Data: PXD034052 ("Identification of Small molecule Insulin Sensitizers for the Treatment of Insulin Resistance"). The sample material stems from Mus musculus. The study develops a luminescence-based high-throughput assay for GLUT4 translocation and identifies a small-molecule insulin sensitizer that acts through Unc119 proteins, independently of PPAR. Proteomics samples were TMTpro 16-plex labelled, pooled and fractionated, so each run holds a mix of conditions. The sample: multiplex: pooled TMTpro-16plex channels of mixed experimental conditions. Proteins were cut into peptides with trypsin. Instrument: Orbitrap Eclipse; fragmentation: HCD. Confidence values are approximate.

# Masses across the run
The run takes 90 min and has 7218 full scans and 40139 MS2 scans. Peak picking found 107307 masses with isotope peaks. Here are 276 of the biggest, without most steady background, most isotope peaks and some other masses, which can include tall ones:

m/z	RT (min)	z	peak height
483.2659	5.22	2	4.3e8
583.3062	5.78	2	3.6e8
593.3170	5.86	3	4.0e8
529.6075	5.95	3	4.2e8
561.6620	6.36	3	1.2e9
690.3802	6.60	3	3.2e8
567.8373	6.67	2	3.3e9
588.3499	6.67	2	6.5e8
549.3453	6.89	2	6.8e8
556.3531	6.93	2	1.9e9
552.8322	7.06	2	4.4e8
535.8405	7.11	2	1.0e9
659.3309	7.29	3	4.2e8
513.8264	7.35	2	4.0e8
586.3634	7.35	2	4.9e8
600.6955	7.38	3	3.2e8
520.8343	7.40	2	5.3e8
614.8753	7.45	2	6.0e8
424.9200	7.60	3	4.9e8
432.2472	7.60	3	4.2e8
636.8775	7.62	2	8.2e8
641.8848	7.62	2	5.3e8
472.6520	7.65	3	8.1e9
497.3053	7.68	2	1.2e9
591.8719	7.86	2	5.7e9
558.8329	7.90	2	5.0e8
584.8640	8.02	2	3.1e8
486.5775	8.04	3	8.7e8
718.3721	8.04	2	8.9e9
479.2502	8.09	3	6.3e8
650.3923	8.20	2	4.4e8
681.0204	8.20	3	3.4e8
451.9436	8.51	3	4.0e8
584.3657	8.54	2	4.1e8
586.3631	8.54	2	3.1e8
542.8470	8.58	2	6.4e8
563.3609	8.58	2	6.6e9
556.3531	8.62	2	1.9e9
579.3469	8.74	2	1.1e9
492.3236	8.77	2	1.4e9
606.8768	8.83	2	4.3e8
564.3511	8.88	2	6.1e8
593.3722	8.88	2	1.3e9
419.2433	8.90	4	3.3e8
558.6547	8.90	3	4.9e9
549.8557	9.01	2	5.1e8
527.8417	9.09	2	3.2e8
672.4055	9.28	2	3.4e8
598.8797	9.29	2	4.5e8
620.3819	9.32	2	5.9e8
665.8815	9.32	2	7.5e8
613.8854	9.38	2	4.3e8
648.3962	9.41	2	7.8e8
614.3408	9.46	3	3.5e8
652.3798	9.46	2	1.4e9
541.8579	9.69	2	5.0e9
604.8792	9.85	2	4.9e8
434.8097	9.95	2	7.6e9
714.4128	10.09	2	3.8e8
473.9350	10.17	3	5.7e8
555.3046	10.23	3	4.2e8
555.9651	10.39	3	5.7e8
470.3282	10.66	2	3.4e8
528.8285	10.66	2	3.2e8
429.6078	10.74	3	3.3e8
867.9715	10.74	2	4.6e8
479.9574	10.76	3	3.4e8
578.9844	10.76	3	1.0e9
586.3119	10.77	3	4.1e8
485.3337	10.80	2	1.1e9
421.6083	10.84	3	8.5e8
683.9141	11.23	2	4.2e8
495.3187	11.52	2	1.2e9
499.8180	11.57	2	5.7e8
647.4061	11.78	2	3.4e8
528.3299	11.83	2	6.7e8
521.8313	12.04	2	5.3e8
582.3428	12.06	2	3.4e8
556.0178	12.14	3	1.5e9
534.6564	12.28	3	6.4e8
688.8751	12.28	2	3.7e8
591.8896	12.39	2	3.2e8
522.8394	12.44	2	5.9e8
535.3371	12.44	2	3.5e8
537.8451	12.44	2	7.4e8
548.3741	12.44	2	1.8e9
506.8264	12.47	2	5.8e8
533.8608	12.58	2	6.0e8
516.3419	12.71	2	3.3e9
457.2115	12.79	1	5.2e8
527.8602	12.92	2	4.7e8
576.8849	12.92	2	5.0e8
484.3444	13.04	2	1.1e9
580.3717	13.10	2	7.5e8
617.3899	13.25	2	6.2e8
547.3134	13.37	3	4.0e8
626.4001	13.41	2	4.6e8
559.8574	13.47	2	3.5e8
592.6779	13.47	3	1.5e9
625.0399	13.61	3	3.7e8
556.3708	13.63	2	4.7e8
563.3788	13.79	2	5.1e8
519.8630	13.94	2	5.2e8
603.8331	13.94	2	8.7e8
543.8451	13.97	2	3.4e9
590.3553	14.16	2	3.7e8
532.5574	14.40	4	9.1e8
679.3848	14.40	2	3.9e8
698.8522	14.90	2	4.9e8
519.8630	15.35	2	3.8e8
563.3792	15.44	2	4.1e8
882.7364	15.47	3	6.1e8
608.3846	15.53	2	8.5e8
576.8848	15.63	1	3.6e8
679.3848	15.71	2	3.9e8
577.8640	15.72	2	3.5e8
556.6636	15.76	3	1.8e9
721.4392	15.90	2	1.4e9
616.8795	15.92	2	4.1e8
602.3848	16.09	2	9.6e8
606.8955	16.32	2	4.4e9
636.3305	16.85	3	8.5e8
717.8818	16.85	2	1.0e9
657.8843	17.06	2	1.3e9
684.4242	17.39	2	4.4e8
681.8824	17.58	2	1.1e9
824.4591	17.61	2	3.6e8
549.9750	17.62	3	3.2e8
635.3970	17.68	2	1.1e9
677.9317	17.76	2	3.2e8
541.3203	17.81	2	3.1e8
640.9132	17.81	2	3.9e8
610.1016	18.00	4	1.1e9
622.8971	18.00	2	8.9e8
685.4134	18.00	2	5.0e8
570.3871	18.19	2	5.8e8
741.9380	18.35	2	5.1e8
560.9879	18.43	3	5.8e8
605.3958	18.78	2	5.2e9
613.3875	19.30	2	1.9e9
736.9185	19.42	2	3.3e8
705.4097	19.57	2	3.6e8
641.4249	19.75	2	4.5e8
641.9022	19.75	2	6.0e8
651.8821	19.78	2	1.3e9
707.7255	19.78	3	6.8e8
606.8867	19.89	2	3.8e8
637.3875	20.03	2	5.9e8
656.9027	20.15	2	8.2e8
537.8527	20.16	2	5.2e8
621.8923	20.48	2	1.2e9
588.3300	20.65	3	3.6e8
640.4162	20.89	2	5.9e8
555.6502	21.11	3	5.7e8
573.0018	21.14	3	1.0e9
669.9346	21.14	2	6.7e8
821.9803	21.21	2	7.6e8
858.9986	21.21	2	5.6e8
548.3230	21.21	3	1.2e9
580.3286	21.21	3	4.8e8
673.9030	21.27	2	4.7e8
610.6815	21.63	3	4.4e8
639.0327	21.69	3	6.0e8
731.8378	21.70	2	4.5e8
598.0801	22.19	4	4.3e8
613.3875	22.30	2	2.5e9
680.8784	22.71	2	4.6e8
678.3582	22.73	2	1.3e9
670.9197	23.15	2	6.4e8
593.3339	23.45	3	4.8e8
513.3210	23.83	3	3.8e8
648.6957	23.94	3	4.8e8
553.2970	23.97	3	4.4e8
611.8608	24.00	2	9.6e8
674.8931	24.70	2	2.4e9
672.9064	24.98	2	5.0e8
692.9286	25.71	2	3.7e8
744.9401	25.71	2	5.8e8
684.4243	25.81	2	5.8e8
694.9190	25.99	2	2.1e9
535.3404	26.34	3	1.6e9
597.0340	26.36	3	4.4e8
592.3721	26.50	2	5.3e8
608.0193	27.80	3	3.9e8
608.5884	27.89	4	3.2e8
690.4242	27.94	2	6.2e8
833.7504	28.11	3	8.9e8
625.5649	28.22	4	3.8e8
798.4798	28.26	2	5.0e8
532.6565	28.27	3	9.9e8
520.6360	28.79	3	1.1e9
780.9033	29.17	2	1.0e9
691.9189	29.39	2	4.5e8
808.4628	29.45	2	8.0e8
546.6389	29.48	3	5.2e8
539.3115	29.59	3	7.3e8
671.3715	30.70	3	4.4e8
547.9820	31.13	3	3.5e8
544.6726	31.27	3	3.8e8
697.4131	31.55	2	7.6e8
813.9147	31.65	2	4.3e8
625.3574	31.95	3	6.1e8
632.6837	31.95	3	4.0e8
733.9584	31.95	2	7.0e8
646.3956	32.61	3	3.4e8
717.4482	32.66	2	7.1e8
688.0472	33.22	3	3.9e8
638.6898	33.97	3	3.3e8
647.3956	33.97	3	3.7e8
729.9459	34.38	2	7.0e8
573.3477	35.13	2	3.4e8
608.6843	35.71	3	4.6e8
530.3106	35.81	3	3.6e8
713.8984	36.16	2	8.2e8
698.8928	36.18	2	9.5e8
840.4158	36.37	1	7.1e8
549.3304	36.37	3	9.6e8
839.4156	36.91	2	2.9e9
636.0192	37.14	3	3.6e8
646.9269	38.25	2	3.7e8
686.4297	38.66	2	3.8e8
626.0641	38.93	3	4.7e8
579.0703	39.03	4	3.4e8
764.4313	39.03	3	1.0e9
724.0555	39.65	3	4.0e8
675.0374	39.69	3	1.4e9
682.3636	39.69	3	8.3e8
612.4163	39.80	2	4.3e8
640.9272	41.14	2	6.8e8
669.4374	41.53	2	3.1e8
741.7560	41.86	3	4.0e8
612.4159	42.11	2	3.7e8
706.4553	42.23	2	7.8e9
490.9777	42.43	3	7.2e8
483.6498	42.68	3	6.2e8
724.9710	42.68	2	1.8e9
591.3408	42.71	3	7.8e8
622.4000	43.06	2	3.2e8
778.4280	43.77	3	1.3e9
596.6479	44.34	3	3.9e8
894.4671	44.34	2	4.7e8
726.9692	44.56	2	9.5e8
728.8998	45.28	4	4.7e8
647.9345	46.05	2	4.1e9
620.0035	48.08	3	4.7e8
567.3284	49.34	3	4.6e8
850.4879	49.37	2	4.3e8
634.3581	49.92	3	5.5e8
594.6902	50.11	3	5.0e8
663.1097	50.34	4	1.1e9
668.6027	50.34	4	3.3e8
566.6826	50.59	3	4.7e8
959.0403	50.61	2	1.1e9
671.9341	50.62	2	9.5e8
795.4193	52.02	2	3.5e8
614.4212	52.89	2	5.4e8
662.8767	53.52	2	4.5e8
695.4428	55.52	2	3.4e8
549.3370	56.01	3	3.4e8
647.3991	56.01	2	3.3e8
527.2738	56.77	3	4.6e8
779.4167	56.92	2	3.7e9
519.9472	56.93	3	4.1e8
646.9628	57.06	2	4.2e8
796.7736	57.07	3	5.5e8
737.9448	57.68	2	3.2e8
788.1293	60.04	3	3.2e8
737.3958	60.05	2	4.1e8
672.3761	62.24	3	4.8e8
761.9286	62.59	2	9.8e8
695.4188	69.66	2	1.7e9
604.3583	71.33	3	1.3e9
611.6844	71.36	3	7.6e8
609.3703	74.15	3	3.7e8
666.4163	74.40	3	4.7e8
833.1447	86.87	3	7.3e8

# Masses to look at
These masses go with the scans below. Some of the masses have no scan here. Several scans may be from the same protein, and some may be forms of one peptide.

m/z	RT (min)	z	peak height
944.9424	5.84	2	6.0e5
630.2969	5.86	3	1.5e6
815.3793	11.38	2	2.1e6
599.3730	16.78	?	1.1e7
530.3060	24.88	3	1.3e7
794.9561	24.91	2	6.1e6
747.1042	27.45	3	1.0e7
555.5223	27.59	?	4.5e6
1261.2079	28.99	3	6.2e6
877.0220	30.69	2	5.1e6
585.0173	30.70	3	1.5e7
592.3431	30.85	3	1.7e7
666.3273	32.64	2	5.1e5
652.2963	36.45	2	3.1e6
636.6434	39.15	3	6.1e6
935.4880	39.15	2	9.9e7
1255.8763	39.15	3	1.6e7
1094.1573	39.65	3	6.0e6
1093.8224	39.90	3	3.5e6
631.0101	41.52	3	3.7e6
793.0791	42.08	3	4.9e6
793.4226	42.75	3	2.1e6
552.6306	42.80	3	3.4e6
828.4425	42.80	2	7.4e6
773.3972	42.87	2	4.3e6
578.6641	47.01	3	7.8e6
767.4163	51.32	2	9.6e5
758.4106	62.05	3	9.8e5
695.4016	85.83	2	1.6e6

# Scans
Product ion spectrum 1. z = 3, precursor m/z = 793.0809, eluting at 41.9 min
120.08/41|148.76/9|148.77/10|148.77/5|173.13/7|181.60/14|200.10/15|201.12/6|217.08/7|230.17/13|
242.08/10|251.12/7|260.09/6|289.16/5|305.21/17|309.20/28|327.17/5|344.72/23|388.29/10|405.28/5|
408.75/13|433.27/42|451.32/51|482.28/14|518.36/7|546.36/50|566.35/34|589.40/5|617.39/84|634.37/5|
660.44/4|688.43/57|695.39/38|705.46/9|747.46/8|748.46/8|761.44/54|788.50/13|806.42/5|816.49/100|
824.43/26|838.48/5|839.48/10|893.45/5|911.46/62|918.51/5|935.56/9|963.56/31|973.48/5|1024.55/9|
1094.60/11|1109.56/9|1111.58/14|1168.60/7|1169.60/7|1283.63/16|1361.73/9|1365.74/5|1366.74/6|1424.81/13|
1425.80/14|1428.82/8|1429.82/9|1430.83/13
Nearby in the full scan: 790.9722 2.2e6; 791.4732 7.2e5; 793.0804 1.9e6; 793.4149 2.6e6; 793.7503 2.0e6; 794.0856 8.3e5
Candidates, best first:
#1 [+304.2071]-QLAAQFMN[+0.9840]GSLSEEDK[+304.2071]	0.98
Protein: BH3-interacting domain death agonist (Bid, P70444)
Peak assignments: Imm-F at 120.08, int. SL-CO at 173.13, int. AQ at 200.10, int. SL at 201.12, int. SE at 217.08, int. N[+0.9840]GS-H2O at 242.08, int. N[+0.9840]GS at 260.09, whole tag at 305.21, a1 at 405.28, b1 at 433.27, y1 at 451.32, a2 at 518.36, b2 at 546.36, y2 at 566.35, a3 at 589.40, b3 at 617.39, a4 at 660.44, b4 at 688.43, y3 at 695.39, a5 at 788.50, y4-H2O at 806.42, b5 at 816.49, y4 at 824.43, y5-H2O at 893.45, y5 at 911.46, a6 at 935.56, b6 at 963.56, y6 at 1024.55, b7 at 1094.60, y7 at 1111.58, y8 at 1168.60, y8 13C at 1169.60, y9 at 1283.63

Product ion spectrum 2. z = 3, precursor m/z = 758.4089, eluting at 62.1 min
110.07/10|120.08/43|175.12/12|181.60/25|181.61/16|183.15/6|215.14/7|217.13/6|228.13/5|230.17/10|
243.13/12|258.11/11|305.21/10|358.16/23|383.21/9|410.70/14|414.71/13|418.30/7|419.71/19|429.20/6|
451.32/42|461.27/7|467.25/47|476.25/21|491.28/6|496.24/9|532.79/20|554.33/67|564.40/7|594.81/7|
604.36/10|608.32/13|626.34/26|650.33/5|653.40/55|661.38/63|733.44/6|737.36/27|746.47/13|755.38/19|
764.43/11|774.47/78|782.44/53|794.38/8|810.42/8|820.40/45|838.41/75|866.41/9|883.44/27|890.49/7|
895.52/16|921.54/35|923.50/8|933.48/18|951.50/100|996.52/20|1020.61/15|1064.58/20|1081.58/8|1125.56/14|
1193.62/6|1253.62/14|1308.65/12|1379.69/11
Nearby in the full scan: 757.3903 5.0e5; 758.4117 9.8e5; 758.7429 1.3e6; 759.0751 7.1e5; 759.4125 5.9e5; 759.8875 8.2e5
Candidates, best first:
#1 [+304.2071]-GELGIFVQEIQEGSVAHR	0.90
Protein: Multiple PDZ domain protein (Mpdz, Q8VBX6)
Peak assignments: Imm-H at 110.07, Imm-F at 120.08, y1 at 175.12, whole tag at 305.21, y3 at 383.21, b2 at 491.28, b3 at 604.36, y6-H2O at 608.32, y6 at 626.34, b4 at 661.38, y7-H2O at 737.36, a5 at 746.47, y7 at 755.38, b5 at 774.47, y8-NH3 at 866.41, y8 at 883.44, b6 at 921.54, y9 at 996.52, b7 at 1020.61, y10 at 1125.56, y11 at 1253.62

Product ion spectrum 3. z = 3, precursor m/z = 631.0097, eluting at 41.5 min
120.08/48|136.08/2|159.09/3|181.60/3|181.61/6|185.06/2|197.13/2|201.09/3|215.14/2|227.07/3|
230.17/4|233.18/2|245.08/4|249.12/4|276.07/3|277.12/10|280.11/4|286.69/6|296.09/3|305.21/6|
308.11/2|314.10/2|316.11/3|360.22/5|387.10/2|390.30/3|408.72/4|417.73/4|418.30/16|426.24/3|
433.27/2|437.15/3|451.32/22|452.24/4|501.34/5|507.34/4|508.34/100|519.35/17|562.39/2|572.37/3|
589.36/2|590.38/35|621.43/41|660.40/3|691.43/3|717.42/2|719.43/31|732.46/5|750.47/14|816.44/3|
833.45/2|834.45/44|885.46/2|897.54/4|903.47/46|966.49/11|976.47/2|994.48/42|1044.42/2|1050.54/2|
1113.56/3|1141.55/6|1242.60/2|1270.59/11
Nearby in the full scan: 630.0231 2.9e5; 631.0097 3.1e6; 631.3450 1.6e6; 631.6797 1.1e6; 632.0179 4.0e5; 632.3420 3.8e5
Candidates, best first:
#1 [+304.2071]-LTAEDC[+57.0215]FELGK[+304.2071]	0.99
Protein: Prolyl 4-hydroxylase subunit alpha-1 (P4ha1, Q60715)
Peak assignments: Imm-F at 120.08, int. AE at 201.09, int. ED-H2O at 227.07, int. ED at 245.08, int. FE-CO at 249.12, int. DC[+57.0215] at 276.07, int. FE at 277.12, int. C[+57.0215]F-CO at 280.11, whole tag at 305.21, int. C[+57.0215]F at 308.11, int. AED at 316.11, a1 at 390.30, b1 at 418.30, int. C[+57.0215]FE at 437.15, y1 at 451.32, b2-H2O at 501.34, y2 at 508.34, b2 at 519.35, a3 at 562.39, b3-H2O at 572.37, b3 at 590.38, y3 at 621.43, a4 at 691.43, b4 at 719.43, y4-H2O at 732.46, y4 at 750.47, b5-H2O at 816.44, b5 at 834.45, y5 at 897.54, a6 at 966.49, b6-H2O at 976.47, b6 at 994.48, a7 at 1113.56, b7 at 1141.55, a8 at 1242.60, b8 at 1270.59

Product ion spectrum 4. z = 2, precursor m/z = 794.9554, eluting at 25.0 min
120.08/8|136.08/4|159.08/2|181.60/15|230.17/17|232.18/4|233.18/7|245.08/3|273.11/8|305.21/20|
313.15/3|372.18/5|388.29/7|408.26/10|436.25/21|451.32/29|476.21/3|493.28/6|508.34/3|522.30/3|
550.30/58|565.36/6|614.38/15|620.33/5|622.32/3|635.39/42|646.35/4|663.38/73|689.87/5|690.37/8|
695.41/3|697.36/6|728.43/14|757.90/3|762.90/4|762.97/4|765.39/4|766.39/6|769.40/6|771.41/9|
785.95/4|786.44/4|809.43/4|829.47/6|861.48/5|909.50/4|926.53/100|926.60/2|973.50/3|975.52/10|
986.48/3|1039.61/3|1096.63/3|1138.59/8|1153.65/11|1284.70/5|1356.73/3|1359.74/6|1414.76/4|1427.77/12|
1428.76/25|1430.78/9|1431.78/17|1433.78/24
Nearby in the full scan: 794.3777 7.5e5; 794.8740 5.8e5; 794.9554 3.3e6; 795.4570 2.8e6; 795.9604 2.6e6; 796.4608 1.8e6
Candidates, best first:
#1 [+304.2071]-MGGIPTNYK[+304.2071]	0.99
Protein: Succinate dehydrogenase [ubiquinone] flavoprotein subunit, mitochondrial (Sdha, Q8K2B3)
Peak assignments: Imm-Y at 136.08, whole tag at 305.21, int. PTN at 313.15, a1 at 408.26, b1 at 436.25, y1 at 451.32, int. PTNY at 476.21, b2 at 493.28, a3 at 522.30, b3 at 550.30, y2 at 614.38, a4 at 635.39, b4 at 663.38, y3 at 728.43, precursor-H2O 2+ at 785.95, precursor-NH3 2+ at 786.44, y4 at 829.47, b6 at 861.48, y5-NH3 at 909.50, y5 at 926.53, b7 at 975.52, y6 at 1039.61, y7 at 1096.63, b8 at 1138.59, y8 at 1153.65

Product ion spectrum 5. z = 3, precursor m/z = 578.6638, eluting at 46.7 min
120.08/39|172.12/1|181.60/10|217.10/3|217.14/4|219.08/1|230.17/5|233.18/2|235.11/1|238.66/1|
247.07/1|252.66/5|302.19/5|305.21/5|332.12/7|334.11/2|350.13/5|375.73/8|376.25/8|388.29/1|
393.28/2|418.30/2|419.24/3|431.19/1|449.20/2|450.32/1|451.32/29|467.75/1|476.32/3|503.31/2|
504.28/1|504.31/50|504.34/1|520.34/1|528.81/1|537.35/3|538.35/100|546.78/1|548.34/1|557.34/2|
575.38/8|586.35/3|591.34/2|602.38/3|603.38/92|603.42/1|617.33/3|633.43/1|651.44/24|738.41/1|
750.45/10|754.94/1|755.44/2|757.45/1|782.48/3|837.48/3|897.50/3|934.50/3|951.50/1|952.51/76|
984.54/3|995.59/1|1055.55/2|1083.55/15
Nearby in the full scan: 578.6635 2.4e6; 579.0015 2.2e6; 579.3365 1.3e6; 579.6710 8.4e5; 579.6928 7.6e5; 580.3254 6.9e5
Candidates, best first:
#1 [+304.2071]-AQVFSDMISK[+304.2071]	0.99
Protein: Transferrin receptor protein 1 (Tfrc, Q62351)
Peak assignments: Imm-F at 120.08, int. FS-H2O at 217.10, int. DM-CO at 219.08, int. FS at 235.11, int. DM at 247.07, whole tag at 305.21, int. FSD-H2O at 332.12, int. SDM at 334.11, int. FSD at 350.13, b1 at 376.25, int. VFSD at 449.20, y1 at 451.32, a2 at 476.32, b2 at 504.31, y2-H2O at 520.34, y2 at 538.35, a3 at 575.38, b3-NH3 at 586.35, b3 at 603.38, y3-H2O at 633.43, y3 at 651.44, b4 at 750.45, y4 at 782.48, b5 at 837.48, y5 at 897.50, b6-H2O at 934.50, b6 at 952.51, y6 at 984.54, a7 at 1055.55, b7 at 1083.55

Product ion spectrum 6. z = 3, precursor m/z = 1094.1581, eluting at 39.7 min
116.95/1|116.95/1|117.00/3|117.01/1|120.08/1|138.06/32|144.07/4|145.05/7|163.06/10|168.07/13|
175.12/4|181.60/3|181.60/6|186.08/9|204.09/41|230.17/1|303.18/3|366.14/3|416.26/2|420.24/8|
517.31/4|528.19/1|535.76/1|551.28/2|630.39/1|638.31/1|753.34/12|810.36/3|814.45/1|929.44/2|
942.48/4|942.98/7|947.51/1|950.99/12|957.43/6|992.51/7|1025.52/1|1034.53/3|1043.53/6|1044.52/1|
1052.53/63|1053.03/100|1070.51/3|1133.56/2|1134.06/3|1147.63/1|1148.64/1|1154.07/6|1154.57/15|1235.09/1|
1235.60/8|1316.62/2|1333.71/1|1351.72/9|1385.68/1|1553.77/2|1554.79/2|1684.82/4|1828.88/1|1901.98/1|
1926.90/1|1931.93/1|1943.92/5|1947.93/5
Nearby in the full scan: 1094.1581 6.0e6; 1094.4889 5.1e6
Candidates, best first:
#1 [+304.2071]-DMSDGFISN[+1378.4757]LTIQR isolated at M+1	0.90
Protein: Prolyl 4-hydroxylase subunit alpha-1 (P4ha1, Q60715)
Peak assignments: Imm-F at 120.08, ox HexNAc fragment at 138.06, ox HexNAc fragment at 144.07, ox HexNAc-2H2O at 168.07, y1 at 175.12, ox HexNAc-H2O at 186.08, ox HexNAc at 204.09, y2 at 303.18, ox HexHexNAc at 366.14, y3 at 416.26, b1 at 420.24, y4 at 517.31, ox Hex2HexNAc at 528.19, b2 at 551.28, y5 at 630.39, b3 at 638.31, b4 at 753.34, b5 at 810.36, y7-NH3 at 814.45, a6 at 929.44, Y0 2+ at 950.99, b6 at 957.43, Y1 2+ at 1052.53, Y1 2+ 13C at 1053.03, b7 at 1070.51, y10 at 1148.64, Y2 2+ at 1154.07, Y2 2+ 13C at 1154.57, Y3 2+ at 1235.09, Y3 2+ 13C at 1235.60

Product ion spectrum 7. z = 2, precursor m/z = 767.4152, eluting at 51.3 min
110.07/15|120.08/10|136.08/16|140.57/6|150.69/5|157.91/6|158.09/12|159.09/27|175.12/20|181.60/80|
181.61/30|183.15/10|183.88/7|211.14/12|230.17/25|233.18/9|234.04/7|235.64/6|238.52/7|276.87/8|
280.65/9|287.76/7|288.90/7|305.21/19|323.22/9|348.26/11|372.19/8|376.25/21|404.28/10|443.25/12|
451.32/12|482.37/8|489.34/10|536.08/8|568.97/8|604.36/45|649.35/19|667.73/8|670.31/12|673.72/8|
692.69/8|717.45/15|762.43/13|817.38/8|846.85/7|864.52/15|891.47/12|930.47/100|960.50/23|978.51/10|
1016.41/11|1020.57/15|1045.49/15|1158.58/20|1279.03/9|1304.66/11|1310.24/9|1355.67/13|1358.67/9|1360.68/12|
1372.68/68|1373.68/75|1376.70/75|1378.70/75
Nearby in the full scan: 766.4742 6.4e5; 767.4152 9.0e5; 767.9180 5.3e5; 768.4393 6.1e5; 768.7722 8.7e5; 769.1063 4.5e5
Candidates, best first:
#1 [+304.2071]-ALDIFSSYTGR	0.99
Protein: Multiple PDZ domain protein (Mpdz, Q8VBX6)
Peak assignments: Imm-F at 120.08, Imm-Y at 136.08, y1-NH3 at 158.09, y1 at 175.12, whole tag at 305.21, a1 at 348.26, b1 at 376.25, b2 at 489.34, b3 at 604.36, y6 at 670.31, b4 at 717.45, y7 at 817.38, b5 at 864.52, y8 at 930.47, b7-H2O at 1020.57, y9 at 1045.49, y10 at 1158.58

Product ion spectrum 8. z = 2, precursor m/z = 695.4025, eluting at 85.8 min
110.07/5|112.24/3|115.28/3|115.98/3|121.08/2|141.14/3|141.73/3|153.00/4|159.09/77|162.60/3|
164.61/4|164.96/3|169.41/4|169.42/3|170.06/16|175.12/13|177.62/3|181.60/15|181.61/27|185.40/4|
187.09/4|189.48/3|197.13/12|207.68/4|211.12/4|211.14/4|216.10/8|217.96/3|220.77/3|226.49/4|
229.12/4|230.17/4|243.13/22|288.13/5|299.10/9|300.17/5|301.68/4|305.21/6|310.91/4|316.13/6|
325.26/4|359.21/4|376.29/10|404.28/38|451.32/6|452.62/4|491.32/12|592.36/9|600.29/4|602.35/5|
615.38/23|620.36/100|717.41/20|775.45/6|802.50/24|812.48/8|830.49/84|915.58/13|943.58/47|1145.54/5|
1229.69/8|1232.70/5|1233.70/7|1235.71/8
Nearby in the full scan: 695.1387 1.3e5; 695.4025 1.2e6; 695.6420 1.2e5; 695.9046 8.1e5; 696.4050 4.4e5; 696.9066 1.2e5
Candidates, best first:
#1 [+304.2071]-VSEPLLWEL	0.98
Protein: Splicing factor 3B subunit 4 (Sf3b4, Q8QZY9)
Peak assignments: Imm-W at 159.09, int. PL at 211.14, y2-H2O at 243.13, int. WE-CO at 288.13, int. LW at 300.17, whole tag at 305.21, int. WE at 316.13, a1 at 376.29, b1 at 404.28, b2 at 491.32, a3 at 592.36, b3-H2O at 602.35, b3 at 620.36, b4 at 717.41, a5 at 802.50, b5-H2O at 812.48, b5 at 830.49, a6 at 915.58, b6 at 943.58

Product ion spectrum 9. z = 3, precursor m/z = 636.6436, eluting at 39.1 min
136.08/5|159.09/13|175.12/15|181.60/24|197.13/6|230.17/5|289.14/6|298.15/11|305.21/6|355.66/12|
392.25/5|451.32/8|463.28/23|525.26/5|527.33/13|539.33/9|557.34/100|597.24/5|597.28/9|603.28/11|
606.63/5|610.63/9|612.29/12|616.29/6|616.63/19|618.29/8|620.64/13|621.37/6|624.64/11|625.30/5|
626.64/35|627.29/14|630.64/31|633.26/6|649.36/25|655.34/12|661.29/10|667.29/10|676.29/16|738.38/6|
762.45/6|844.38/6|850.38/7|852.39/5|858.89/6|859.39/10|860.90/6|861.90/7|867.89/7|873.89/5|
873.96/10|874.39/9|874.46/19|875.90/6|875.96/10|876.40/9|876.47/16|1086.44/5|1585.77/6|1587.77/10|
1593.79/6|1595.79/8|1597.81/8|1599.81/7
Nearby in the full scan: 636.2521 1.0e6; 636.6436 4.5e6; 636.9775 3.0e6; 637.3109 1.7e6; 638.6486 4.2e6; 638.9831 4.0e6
Candidates, best first:
#1 [+304.2071]-SAWLSGYEDPVVSR with a calcium ion in place of two protons (+37.947 Da); the site is not settled	0.90
Protein: Prolyl 4-hydroxylase subunit alpha-1 (P4ha1, Q60715)
Peak assignments: Imm-Y at 136.08, Imm-W at 159.09, y1 at 175.12, whole tag at 305.21, y6 2+ at 355.66, b1 at 392.25, b2 at 463.28, y5-H2O at 539.33, y5 at 557.34, a3 at 621.37, precursor-H2O 3+ at 630.64, b3 at 649.36, b4 at 762.45

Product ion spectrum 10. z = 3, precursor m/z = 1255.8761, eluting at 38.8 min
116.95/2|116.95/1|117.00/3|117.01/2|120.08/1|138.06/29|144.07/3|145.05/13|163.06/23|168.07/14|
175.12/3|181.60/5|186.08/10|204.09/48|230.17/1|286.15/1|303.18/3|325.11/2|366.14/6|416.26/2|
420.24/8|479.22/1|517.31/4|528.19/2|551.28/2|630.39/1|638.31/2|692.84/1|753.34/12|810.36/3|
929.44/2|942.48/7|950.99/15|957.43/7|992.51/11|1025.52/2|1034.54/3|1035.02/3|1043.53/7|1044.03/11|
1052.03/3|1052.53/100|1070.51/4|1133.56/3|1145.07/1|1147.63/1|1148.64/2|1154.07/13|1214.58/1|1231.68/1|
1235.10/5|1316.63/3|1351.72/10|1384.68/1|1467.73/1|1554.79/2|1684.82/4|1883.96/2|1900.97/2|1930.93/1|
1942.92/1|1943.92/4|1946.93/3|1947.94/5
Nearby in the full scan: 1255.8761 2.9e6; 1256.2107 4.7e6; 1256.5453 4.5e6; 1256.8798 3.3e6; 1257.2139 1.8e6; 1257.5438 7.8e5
Candidates, best first:
#1 [+304.2071]-DMSDGFISN[+1864.6342]LTIQR	0.90
Protein: Prolyl 4-hydroxylase subunit alpha-1 (P4ha1, Q60715)
Peak assignments: Imm-F at 120.08, ox HexNAc fragment at 138.06, ox HexNAc fragment at 144.07, ox HexNAc-2H2O at 168.07, y1 at 175.12, ox HexNAc-H2O at 186.08, ox HexNAc at 204.09, y2-NH3 at 286.15, y2 at 303.18, ox HexHexNAc at 366.14, y3 at 416.26, b1 at 420.24, y4 at 517.31, ox Hex2HexNAc at 528.19, b2 at 551.28, y5 at 630.39, b3 at 638.31, b4 at 753.34, b5 at 810.36, a6 at 929.44, Y0 2+ at 950.99, b6 at 957.43, Y1 2+ at 1052.53, b7 at 1070.51, y10 at 1148.64, Y2 2+ at 1154.07, Y3 2+ at 1235.10, b10 at 1384.68, Y0 at 1900.97

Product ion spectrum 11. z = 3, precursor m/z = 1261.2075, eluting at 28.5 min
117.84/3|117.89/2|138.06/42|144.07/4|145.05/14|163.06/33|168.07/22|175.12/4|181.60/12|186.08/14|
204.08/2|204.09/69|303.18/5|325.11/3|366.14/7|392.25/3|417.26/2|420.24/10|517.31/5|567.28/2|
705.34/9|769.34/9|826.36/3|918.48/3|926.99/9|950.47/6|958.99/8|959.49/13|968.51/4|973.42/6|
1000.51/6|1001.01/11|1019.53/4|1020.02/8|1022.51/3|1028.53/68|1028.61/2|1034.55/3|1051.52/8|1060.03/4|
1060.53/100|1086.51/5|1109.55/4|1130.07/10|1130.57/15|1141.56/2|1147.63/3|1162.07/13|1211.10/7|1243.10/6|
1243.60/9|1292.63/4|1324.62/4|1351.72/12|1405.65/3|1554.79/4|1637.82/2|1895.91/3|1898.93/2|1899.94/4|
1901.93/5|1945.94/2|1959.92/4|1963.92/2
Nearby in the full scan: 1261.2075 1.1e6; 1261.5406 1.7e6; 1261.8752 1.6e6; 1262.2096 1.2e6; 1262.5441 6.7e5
Candidates, best first:
#1 [+304.2071]-DM[+15.9949]SDGFISN[+1864.6342]LTIQR	0.90
Protein: Prolyl 4-hydroxylase subunit alpha-1 (P4ha1, Q60715)
Peak assignments: ox HexNAc fragment at 138.06, ox HexNAc fragment at 144.07, ox HexNAc-2H2O at 168.07, y1 at 175.12, ox HexNAc-H2O at 186.08, ox HexNAc at 204.09, y2 at 303.18, ox HexHexNAc at 366.14, a1 at 392.25, b1 at 420.24, y4 at 517.31, b2 at 567.28, b4-CH4SO at 705.34, b4 at 769.34, b5 at 826.36, Y0 2+ at 958.99, Y0 2+ 13C at 959.49, b6 at 973.42, b7-CH4SO at 1022.51, Y1 2+ at 1060.53, b7 at 1086.51, Y2 2+ at 1162.07, Y3 2+ at 1243.10, Y3 2+ 13C at 1243.60

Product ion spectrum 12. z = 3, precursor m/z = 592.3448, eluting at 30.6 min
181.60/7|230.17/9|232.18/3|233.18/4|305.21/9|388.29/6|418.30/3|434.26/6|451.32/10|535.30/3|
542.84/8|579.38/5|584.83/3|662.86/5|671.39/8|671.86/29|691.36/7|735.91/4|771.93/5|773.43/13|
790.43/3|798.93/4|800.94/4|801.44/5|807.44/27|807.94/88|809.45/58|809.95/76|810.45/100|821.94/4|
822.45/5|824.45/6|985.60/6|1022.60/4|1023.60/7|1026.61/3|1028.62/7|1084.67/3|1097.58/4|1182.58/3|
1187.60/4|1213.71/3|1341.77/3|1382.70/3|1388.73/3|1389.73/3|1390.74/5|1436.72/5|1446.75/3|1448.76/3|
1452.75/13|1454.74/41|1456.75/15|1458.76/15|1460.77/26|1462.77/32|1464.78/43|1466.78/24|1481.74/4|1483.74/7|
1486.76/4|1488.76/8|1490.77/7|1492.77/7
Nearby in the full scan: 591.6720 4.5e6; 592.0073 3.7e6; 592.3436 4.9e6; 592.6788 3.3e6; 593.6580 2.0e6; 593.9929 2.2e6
Candidates, best first: no peptide assigned

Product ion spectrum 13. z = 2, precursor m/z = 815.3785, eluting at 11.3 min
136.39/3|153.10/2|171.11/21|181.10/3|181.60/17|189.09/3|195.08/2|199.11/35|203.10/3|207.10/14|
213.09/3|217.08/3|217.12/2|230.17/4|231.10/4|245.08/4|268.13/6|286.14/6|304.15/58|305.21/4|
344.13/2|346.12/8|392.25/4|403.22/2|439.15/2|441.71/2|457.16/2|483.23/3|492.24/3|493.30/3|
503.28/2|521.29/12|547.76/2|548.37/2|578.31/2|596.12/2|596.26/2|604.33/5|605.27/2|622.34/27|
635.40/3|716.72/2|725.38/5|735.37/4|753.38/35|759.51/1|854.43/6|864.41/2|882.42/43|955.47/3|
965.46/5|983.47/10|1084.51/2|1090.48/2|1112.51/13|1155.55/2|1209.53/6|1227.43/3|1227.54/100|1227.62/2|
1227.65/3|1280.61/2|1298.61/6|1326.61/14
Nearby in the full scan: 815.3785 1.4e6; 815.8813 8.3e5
Candidates, best first:
#1 [+304.2071]-SETMETEDVPTS	0.99
Protein: Transferrin receptor protein 1 (Tfrc, Q62351)
Peak assignments: int. PT-CO at 171.11, int. PT-H2O at 181.10, y2-H2O at 189.09, int. PT at 199.11, int. ET-CO at 203.10, y2 at 207.10, int. ET-H2O at 213.09, int. ED-CO at 217.08, int. ET at 231.10, int. ED at 245.08, y3-H2O at 286.14, y3 at 304.15, whole tag at 305.21, int. TED at 346.12, b1 at 392.25, y4 at 403.22, a2 at 493.30, b2-H2O at 503.28, b2 at 521.29, b3-H2O at 604.33, b3 at 622.34, a4 at 725.38, b4-H2O at 735.37, b4 at 753.38, a5 at 854.43, b5-H2O at 864.41, b5 at 882.42, a6 at 955.47, b6-H2O at 965.46, b6 at 983.47, a7 at 1084.51, b7 at 1112.51, b8-H2O at 1209.53, b8 at 1227.54, a9 at 1298.61, b9 at 1326.61

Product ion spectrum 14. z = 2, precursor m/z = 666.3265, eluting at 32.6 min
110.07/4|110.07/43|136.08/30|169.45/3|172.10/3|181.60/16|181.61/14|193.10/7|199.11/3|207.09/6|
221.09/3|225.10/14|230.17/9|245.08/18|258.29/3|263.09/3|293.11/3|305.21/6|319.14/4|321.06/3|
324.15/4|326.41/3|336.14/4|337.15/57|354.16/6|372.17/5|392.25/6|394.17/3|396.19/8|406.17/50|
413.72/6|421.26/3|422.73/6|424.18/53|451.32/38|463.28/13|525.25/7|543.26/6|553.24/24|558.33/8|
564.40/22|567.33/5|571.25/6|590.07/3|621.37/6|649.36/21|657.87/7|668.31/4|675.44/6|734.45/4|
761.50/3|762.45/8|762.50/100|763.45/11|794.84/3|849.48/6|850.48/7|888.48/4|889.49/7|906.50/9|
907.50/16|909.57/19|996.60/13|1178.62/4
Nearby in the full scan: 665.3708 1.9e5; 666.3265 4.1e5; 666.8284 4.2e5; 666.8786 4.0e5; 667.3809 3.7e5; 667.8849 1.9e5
Relative to scan 9, this peptide measures about 576.27 Da lighter. Recurring here: scan 9's b1, b2, b3 and b4.
Candidates, best first:
#1 [+304.2071]-SAWLSGYED	0.85
Protein: Prolyl 4-hydroxylase subunit alpha-1 (P4ha1, Q60715)
Peak assignments: Imm-Y at 136.08, y2-H2O at 245.08, y2 at 263.09, whole tag at 305.21, b1 at 392.25, b2 at 463.28, a3 at 621.37, b3 at 649.36, a4 at 734.45, b4 at 762.45, b5 at 849.48, b6-H2O at 888.48, b6 at 906.50

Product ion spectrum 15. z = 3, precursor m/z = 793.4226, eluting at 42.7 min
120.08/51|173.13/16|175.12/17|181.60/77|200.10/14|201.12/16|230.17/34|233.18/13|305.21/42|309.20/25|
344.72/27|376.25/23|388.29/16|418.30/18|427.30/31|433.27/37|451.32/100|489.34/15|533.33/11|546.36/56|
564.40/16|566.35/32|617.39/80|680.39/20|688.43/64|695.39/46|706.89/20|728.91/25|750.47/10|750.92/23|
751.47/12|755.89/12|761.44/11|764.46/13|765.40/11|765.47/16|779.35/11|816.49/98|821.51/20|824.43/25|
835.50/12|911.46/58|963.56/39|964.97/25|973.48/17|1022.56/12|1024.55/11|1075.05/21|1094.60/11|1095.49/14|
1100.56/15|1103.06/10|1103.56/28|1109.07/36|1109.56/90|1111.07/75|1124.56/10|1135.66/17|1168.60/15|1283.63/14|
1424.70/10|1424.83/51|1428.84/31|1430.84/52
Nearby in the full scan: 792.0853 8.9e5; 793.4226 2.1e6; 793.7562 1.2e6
Candidates, best first:
#1 [+304.2071]-QLAAQFMNGSLSEEDK[+304.2071] isolated at M+2	0.90
#2 [+304.2071]-QLAAQFMN[+0.9840]GSLSEEDK[+304.2071] isolated at M+1	0.10
Deamidation and a 13C precursor both add about 1 Da.
Protein: BH3-interacting domain death agonist (Bid, P70444)
Peak assignments (top candidate): Imm-F at 120.08, whole tag at 305.21, b1 at 433.27, y1 at 451.32, b2 at 546.36, y2 at 566.35, b3 at 617.39, b4 at 688.43, y3 at 695.39, b5 at 816.49, y4 at 824.43, y5 at 911.46, b6 at 963.56, y6 at 1024.55, b7 at 1094.60, y8 at 1168.60

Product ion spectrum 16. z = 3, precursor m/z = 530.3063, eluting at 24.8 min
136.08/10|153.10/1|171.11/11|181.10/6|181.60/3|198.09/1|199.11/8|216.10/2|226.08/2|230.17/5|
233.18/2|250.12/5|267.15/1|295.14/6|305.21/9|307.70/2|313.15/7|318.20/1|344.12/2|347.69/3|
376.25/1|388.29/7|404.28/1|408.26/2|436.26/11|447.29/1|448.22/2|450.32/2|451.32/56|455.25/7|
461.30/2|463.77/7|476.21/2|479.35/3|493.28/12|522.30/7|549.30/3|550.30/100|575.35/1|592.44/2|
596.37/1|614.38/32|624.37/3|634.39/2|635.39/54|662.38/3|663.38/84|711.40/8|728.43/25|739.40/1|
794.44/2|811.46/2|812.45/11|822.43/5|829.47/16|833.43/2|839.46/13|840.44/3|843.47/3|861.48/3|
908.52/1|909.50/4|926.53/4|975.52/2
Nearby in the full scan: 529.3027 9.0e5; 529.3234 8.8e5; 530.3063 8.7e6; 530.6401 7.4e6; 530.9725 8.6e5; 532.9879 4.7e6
Same neutral mass as scan 4, in a different charge state and at about the same time. The peaks in common include that scan's b4, b6, b7, y1, y2, y3, y4 and y5.
Candidates, best first:
#1 [+304.2071]-MGGIPTNYK[+304.2071]	0.99
Protein: Succinate dehydrogenase [ubiquinone] flavoprotein subunit, mitochondrial (Sdha, Q8K2B3)
Peak assignments: Imm-Y at 136.08, int. GI at 171.11, int. PT-H2O at 181.10, int. TN-H2O at 198.09, int. PT at 199.11, int. TN at 216.10, int. PTN-H2O at 295.14, whole tag at 305.21, y2 2+ at 307.70, int. PTN at 313.15, a1 at 408.26, b1 at 436.26, y1 at 451.32, y5-NH3 2+ at 455.25, y5 2+ at 463.77, int. PTNY at 476.21, b2 at 493.28, a3 at 522.30, b3 at 550.30, y2-H2O at 596.37, y2 at 614.38, a4 at 635.39, b4 at 663.38, y3-NH3 at 711.40, y3 at 728.43, y4-H2O at 811.46, y4-NH3 at 812.45, y4 at 829.47, b6-H2O at 843.47, b6 at 861.48, y5-H2O at 908.52, y5-NH3 at 909.50, y5 at 926.53, b7 at 975.52

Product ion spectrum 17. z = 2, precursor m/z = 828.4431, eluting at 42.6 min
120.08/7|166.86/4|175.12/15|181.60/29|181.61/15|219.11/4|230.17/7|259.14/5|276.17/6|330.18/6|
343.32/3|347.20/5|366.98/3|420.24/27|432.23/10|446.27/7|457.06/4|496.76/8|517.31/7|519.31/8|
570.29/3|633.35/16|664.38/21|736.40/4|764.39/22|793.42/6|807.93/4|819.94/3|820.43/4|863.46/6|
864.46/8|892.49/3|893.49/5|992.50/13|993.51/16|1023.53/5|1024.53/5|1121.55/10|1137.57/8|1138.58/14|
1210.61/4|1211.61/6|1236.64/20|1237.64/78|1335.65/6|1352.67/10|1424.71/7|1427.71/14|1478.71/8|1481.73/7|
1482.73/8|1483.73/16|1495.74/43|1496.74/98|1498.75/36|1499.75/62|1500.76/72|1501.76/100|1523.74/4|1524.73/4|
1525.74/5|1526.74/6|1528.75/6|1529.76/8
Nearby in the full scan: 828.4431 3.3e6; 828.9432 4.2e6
Candidates, best first:
#1 [+304.2071]-DVNMVEFAVATR	0.99
Protein: Matrix remodeling-associated protein 8 (Mxra8, Q9DBV4)
Peak assignments: Imm-F at 120.08, y1 at 175.12, y2-NH3 at 259.14, y2 at 276.17, y3-NH3 at 330.18, y3 at 347.20, b1 at 420.24, y4 at 446.27, y5 at 517.31, b2 at 519.31, b3 at 633.35, y6 at 664.38, a4 at 736.40, b4 at 764.39, y7 at 793.42, b5 at 863.46, y8 at 892.49, b6 at 992.50, b6 13C at 993.51, y9 at 1023.53, y9 13C at 1024.53, y10 at 1137.57, b8 at 1210.61, y11 at 1236.64

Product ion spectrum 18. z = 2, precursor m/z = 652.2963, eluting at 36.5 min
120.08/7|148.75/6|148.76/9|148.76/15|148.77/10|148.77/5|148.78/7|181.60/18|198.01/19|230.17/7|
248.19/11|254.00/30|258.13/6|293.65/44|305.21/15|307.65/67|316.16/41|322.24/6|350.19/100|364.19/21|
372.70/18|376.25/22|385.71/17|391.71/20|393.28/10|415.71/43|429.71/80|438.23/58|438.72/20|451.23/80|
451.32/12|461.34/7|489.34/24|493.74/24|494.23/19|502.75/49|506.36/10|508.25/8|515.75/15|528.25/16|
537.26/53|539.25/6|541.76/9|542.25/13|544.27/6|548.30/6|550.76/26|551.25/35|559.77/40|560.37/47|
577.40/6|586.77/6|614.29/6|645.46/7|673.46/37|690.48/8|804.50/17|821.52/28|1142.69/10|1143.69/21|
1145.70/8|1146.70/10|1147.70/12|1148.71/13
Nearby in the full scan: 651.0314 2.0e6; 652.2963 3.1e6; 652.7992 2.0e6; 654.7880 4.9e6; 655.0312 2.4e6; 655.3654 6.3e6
Candidates, best first: unknown

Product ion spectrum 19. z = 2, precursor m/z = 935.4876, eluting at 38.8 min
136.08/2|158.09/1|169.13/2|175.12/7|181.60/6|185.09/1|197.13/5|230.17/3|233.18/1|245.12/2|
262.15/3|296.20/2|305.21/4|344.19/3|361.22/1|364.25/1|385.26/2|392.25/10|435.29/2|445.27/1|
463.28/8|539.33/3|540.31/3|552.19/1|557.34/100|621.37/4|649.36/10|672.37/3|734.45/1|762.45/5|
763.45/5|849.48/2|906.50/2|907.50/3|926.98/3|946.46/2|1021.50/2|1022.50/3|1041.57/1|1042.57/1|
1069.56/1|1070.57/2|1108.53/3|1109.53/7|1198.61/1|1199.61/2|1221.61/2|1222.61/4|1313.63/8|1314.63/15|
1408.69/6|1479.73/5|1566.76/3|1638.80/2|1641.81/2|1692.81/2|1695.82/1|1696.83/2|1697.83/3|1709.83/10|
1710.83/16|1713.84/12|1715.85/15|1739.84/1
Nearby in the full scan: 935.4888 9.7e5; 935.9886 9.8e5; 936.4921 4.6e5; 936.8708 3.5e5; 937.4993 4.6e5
Compared with scan 9, this peptide measures about 37.95 Da lighter. Shared peaks include scan 9's b1, b2, b3, b4, y1 and y5.
Candidates, best first:
#1 [+304.2071]-SAWLSGYEDPVVSR	0.99
Protein: Prolyl 4-hydroxylase subunit alpha-1 (P4ha1, Q60715)
Peak assignments: Imm-Y at 136.08, y1-NH3 at 158.09, int. PV-CO at 169.13, y1 at 175.12, int. PV at 197.13, y2-NH3 at 245.12, y2 at 262.15, int. PVV at 296.20, whole tag at 305.21, y3-NH3 at 344.19, y3 at 361.22, a1 at 364.25, b1 at 392.25, a2 at 435.29, b2-H2O at 445.27, b2 at 463.28, y5-H2O at 539.33, y5-NH3 at 540.31, y5 at 557.34, a3 at 621.37, b3 at 649.36, y6 at 672.37, a4 at 734.45, b4 at 762.45, b5 at 849.48, b6 at 906.50, precursor-NH3 2+ at 926.98, y8-H2O at 946.46, y9 at 1021.50, a7 at 1041.57, a7 13C at 1042.57, b7 at 1069.56, y10 at 1108.53, b8 at 1198.61, b8 13C at 1199.61, y11 at 1221.61, b9 at 1313.63

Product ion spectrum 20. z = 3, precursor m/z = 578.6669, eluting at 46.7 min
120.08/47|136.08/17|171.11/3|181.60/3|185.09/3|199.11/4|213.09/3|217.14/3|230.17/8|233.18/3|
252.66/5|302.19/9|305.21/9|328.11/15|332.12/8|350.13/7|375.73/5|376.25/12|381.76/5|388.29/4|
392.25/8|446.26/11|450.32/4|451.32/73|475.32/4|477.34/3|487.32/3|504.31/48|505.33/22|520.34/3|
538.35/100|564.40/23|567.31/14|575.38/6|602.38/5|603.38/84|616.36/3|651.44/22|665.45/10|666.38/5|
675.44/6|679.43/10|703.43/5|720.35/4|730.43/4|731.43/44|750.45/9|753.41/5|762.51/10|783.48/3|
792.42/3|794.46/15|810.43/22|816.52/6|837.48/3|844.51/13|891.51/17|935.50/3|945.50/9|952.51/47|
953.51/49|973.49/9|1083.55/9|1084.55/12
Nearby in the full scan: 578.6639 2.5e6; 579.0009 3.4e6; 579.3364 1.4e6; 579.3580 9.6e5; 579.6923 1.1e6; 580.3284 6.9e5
Same precursor as scan 5 and at about the same time. The peaks in common include that scan's b3, b4, b5, b6, b7, y1, y2 and y3.
Candidates, best first:
#1 [+304.2071]-AQVFSDMISK[+304.2071]	0.99
Protein: Transferrin receptor protein 1 (Tfrc, Q62351)
Peak assignments: Imm-F at 120.08, whole tag at 305.21, int. FSD-H2O at 332.12, int. FSD at 350.13, b1 at 376.25, y1 at 451.32, b2 at 504.31, y2-H2O at 520.34, y2 at 538.35, a3 at 575.38, b3 at 603.38, y3 at 651.44, b4 at 750.45, b5 at 837.48, b6 at 952.51, b6 13C at 953.51, b7 at 1083.55, b7 13C at 1084.55

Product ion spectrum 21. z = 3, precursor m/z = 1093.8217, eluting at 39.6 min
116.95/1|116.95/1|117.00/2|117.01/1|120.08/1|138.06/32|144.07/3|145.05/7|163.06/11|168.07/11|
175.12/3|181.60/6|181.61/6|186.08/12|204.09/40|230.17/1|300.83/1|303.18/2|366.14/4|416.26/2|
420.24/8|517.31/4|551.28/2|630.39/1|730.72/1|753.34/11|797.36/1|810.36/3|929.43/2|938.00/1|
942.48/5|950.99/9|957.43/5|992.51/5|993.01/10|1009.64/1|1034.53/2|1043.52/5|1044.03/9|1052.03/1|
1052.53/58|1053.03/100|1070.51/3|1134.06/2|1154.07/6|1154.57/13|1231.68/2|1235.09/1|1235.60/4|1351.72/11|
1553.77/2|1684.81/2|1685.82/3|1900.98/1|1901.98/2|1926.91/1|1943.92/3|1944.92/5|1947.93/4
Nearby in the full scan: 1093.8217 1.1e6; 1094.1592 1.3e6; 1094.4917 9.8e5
Candidates, best first:
#1 [+304.2071]-DMSDGFISN[+1378.4757]LTIQR	0.90
Protein: Prolyl 4-hydroxylase subunit alpha-1 (P4ha1, Q60715)
Peak assignments: Imm-F at 120.08, ox HexNAc fragment at 138.06, ox HexNAc fragment at 144.07, ox HexNAc-2H2O at 168.07, y1 at 175.12, ox HexNAc-H2O at 186.08, ox HexNAc at 204.09, y2 at 303.18, ox HexHexNAc at 366.14, y3 at 416.26, b1 at 420.24, y4 at 517.31, b2 at 551.28, y5 at 630.39, b4 at 753.34, b5 at 810.36, Y0 2+ at 950.99, b6 at 957.43, Y1 2+ at 1052.53, Y1 2+ 13C at 1053.03, b7 at 1070.51, Y2 2+ at 1154.07, Y2 2+ 13C at 1154.57, Y3 2+ at 1235.09, Y0 at 1900.98, Y0 13C at 1901.98

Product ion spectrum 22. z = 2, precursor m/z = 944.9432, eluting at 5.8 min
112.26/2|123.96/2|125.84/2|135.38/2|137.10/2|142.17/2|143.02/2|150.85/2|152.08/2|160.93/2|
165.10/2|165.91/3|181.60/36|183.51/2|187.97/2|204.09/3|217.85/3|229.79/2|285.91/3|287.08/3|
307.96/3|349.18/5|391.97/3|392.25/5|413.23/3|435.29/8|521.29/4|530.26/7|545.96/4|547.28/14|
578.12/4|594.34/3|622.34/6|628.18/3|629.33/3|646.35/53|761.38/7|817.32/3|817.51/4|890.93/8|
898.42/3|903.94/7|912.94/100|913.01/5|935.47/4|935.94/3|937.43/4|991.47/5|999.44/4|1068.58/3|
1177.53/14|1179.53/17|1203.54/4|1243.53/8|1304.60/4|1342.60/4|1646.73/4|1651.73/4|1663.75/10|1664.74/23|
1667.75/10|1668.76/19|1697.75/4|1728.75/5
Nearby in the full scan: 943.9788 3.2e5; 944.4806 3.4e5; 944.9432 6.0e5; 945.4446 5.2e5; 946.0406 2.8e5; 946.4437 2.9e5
Against scan 13, this peptide measures about 259.13 Da heavier. Recurring here: that scan's b1, b2 and b3.
Candidates, best first:
#1 [+304.2071]-SETM[+15.9949]ETEDVPTSSR	0.99
Protein: Transferrin receptor protein 1 (Tfrc, Q62351)
Peak assignments: y3 at 349.18, b1 at 392.25, b2 at 521.29, y5-NH3 at 530.26, y5 at 547.28, a3 at 594.34, b3 at 622.34, y6-NH3 at 629.33, y6 at 646.35, y7 at 761.38, b5 at 898.42, precursor-CH4SO 2+ at 912.94, b6-CH4SO at 935.47, precursor-H2O 2+ at 935.94, y9 at 991.47, b8-CH4SO at 1179.53, y11-CH4SO at 1203.54, b8 at 1243.53, y12-CH4SO at 1304.60, b9 at 1342.60

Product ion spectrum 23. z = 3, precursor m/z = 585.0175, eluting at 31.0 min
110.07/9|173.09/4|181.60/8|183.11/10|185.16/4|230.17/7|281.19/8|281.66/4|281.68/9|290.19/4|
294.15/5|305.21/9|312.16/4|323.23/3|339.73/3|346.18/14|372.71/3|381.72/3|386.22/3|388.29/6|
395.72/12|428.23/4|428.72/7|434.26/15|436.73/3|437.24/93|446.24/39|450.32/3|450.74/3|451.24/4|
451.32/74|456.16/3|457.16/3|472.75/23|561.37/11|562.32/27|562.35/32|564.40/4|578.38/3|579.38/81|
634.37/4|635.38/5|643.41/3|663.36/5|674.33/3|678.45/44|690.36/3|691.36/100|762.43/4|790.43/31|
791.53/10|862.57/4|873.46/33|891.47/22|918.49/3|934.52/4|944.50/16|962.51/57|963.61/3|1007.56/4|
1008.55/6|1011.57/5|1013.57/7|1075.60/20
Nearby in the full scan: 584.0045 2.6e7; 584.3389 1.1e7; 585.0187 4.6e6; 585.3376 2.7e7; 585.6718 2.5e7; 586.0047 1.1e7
Candidates, best first:
#1 [+304.2071]-EQEVTALVQK[+304.2071]	0.99
Protein: Ankycorbin (Rai14, Q9EP71)
Peak assignments: int. TA at 173.09, y2-NH3 2+ at 281.68, y2 2+ at 290.19, whole tag at 305.21, y3 2+ at 339.73, b1 at 434.26, y1 at 451.32, y2-H2O at 561.37, b2 at 562.32, y2-NH3 at 562.35, y2 at 579.38, a3 at 663.36, b3-NH3 at 674.33, y3 at 678.45, b3 at 691.36, a4 at 762.43, b4 at 790.43, y4 at 791.53, y5 at 862.57, b5-H2O at 873.46, b5 at 891.47, a6 at 934.52, b6-H2O at 944.50, b6 at 962.51, y6 at 963.61, b7 at 1075.60

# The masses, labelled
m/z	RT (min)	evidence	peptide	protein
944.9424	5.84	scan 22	[+304.2071]-SETM[+15.9949]ETEDVPTSSR	Tfrc
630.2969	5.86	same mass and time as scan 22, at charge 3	[+304.2071]-SETM[+15.9949]ETEDVPTSSR	Tfrc
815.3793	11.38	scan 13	[+304.2071]-SETMETEDVPTS	Tfrc
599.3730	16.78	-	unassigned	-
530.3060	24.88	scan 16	[+304.2071]-MGGIPTNYK[+304.2071]	Sdha
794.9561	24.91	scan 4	[+304.2071]-MGGIPTNYK[+304.2071]	Sdha
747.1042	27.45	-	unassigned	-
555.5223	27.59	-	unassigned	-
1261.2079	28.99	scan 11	[+304.2071]-DM[+15.9949]SDGFISN[+1864.6342]LTIQR	P4ha1
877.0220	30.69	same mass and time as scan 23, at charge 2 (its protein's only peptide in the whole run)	[+304.2071]-EQEVTALVQK[+304.2071]	Rai14 (rests on one peptide)
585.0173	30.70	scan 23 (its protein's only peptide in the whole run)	[+304.2071]-EQEVTALVQK[+304.2071]	Rai14 (rests on one peptide)
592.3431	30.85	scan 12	unassigned	-
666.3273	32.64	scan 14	[+304.2071]-SAWLSGYED	P4ha1
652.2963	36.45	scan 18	unassigned	-
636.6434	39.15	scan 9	[+304.2071]-SAWLSGYEDPVVSR, carrying a calcium ion in place of two protons (+37.947 Da) at an undetermined site	P4ha1
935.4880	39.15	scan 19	[+304.2071]-SAWLSGYEDPVVSR	P4ha1
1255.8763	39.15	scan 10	[+304.2071]-DMSDGFISN[+1864.6342]LTIQR	P4ha1
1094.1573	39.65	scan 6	[+304.2071]-DMSDGFISN[+1378.4757]LTIQR isolated at M+1	P4ha1
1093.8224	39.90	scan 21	[+304.2071]-DMSDGFISN[+1378.4757]LTIQR	P4ha1
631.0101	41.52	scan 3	[+304.2071]-LTAEDC[+57.0215]FELGK[+304.2071]	P4ha1
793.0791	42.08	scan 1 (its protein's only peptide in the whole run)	[+304.2071]-QLAAQFMN[+0.9840]GSLSEEDK[+304.2071]	Bid (rests on one peptide)
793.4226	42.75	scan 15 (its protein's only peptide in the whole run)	[+304.2071]-QLAAQFMNGSLSEEDK[+304.2071] isolated at M+2	Bid (rests on one peptide)
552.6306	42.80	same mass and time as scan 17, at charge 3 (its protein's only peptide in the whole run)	[+304.2071]-DVNMVEFAVATR	Mxra8 (rests on one peptide)
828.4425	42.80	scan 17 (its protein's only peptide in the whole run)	[+304.2071]-DVNMVEFAVATR	Mxra8 (rests on one peptide)
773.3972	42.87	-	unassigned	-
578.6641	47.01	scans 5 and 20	[+304.2071]-AQVFSDMISK[+304.2071]	Tfrc
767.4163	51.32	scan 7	[+304.2071]-ALDIFSSYTGR	Mpdz
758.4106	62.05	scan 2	[+304.2071]-GELGIFVQEIQEGSVAHR	Mpdz
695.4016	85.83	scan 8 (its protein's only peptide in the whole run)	[+304.2071]-VSEPLLWEL	Sf3b4 (rests on one peptide)

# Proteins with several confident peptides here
- Scans 2 and 7: 2 peptides of Multiple PDZ domain protein (Mpdz, Q8VBX6). These scans cover residues 162-179 and 1098-1108 of its 2055 residues.
- Scans 3, 6, 9, 10, 11, 14, 19 and 21: 4 peptides of Prolyl 4-hydroxylase subunit alpha-1 (P4ha1, Q60715). These scans cover residues 105-118, 162-172 and 383-396 of its 534 residues.
- Scans 5, 13, 20 and 22: 3 peptides of Transferrin receptor protein 1 (Tfrc, Q62351). These scans cover residues 110-123 and 433-442 of its 763 residues.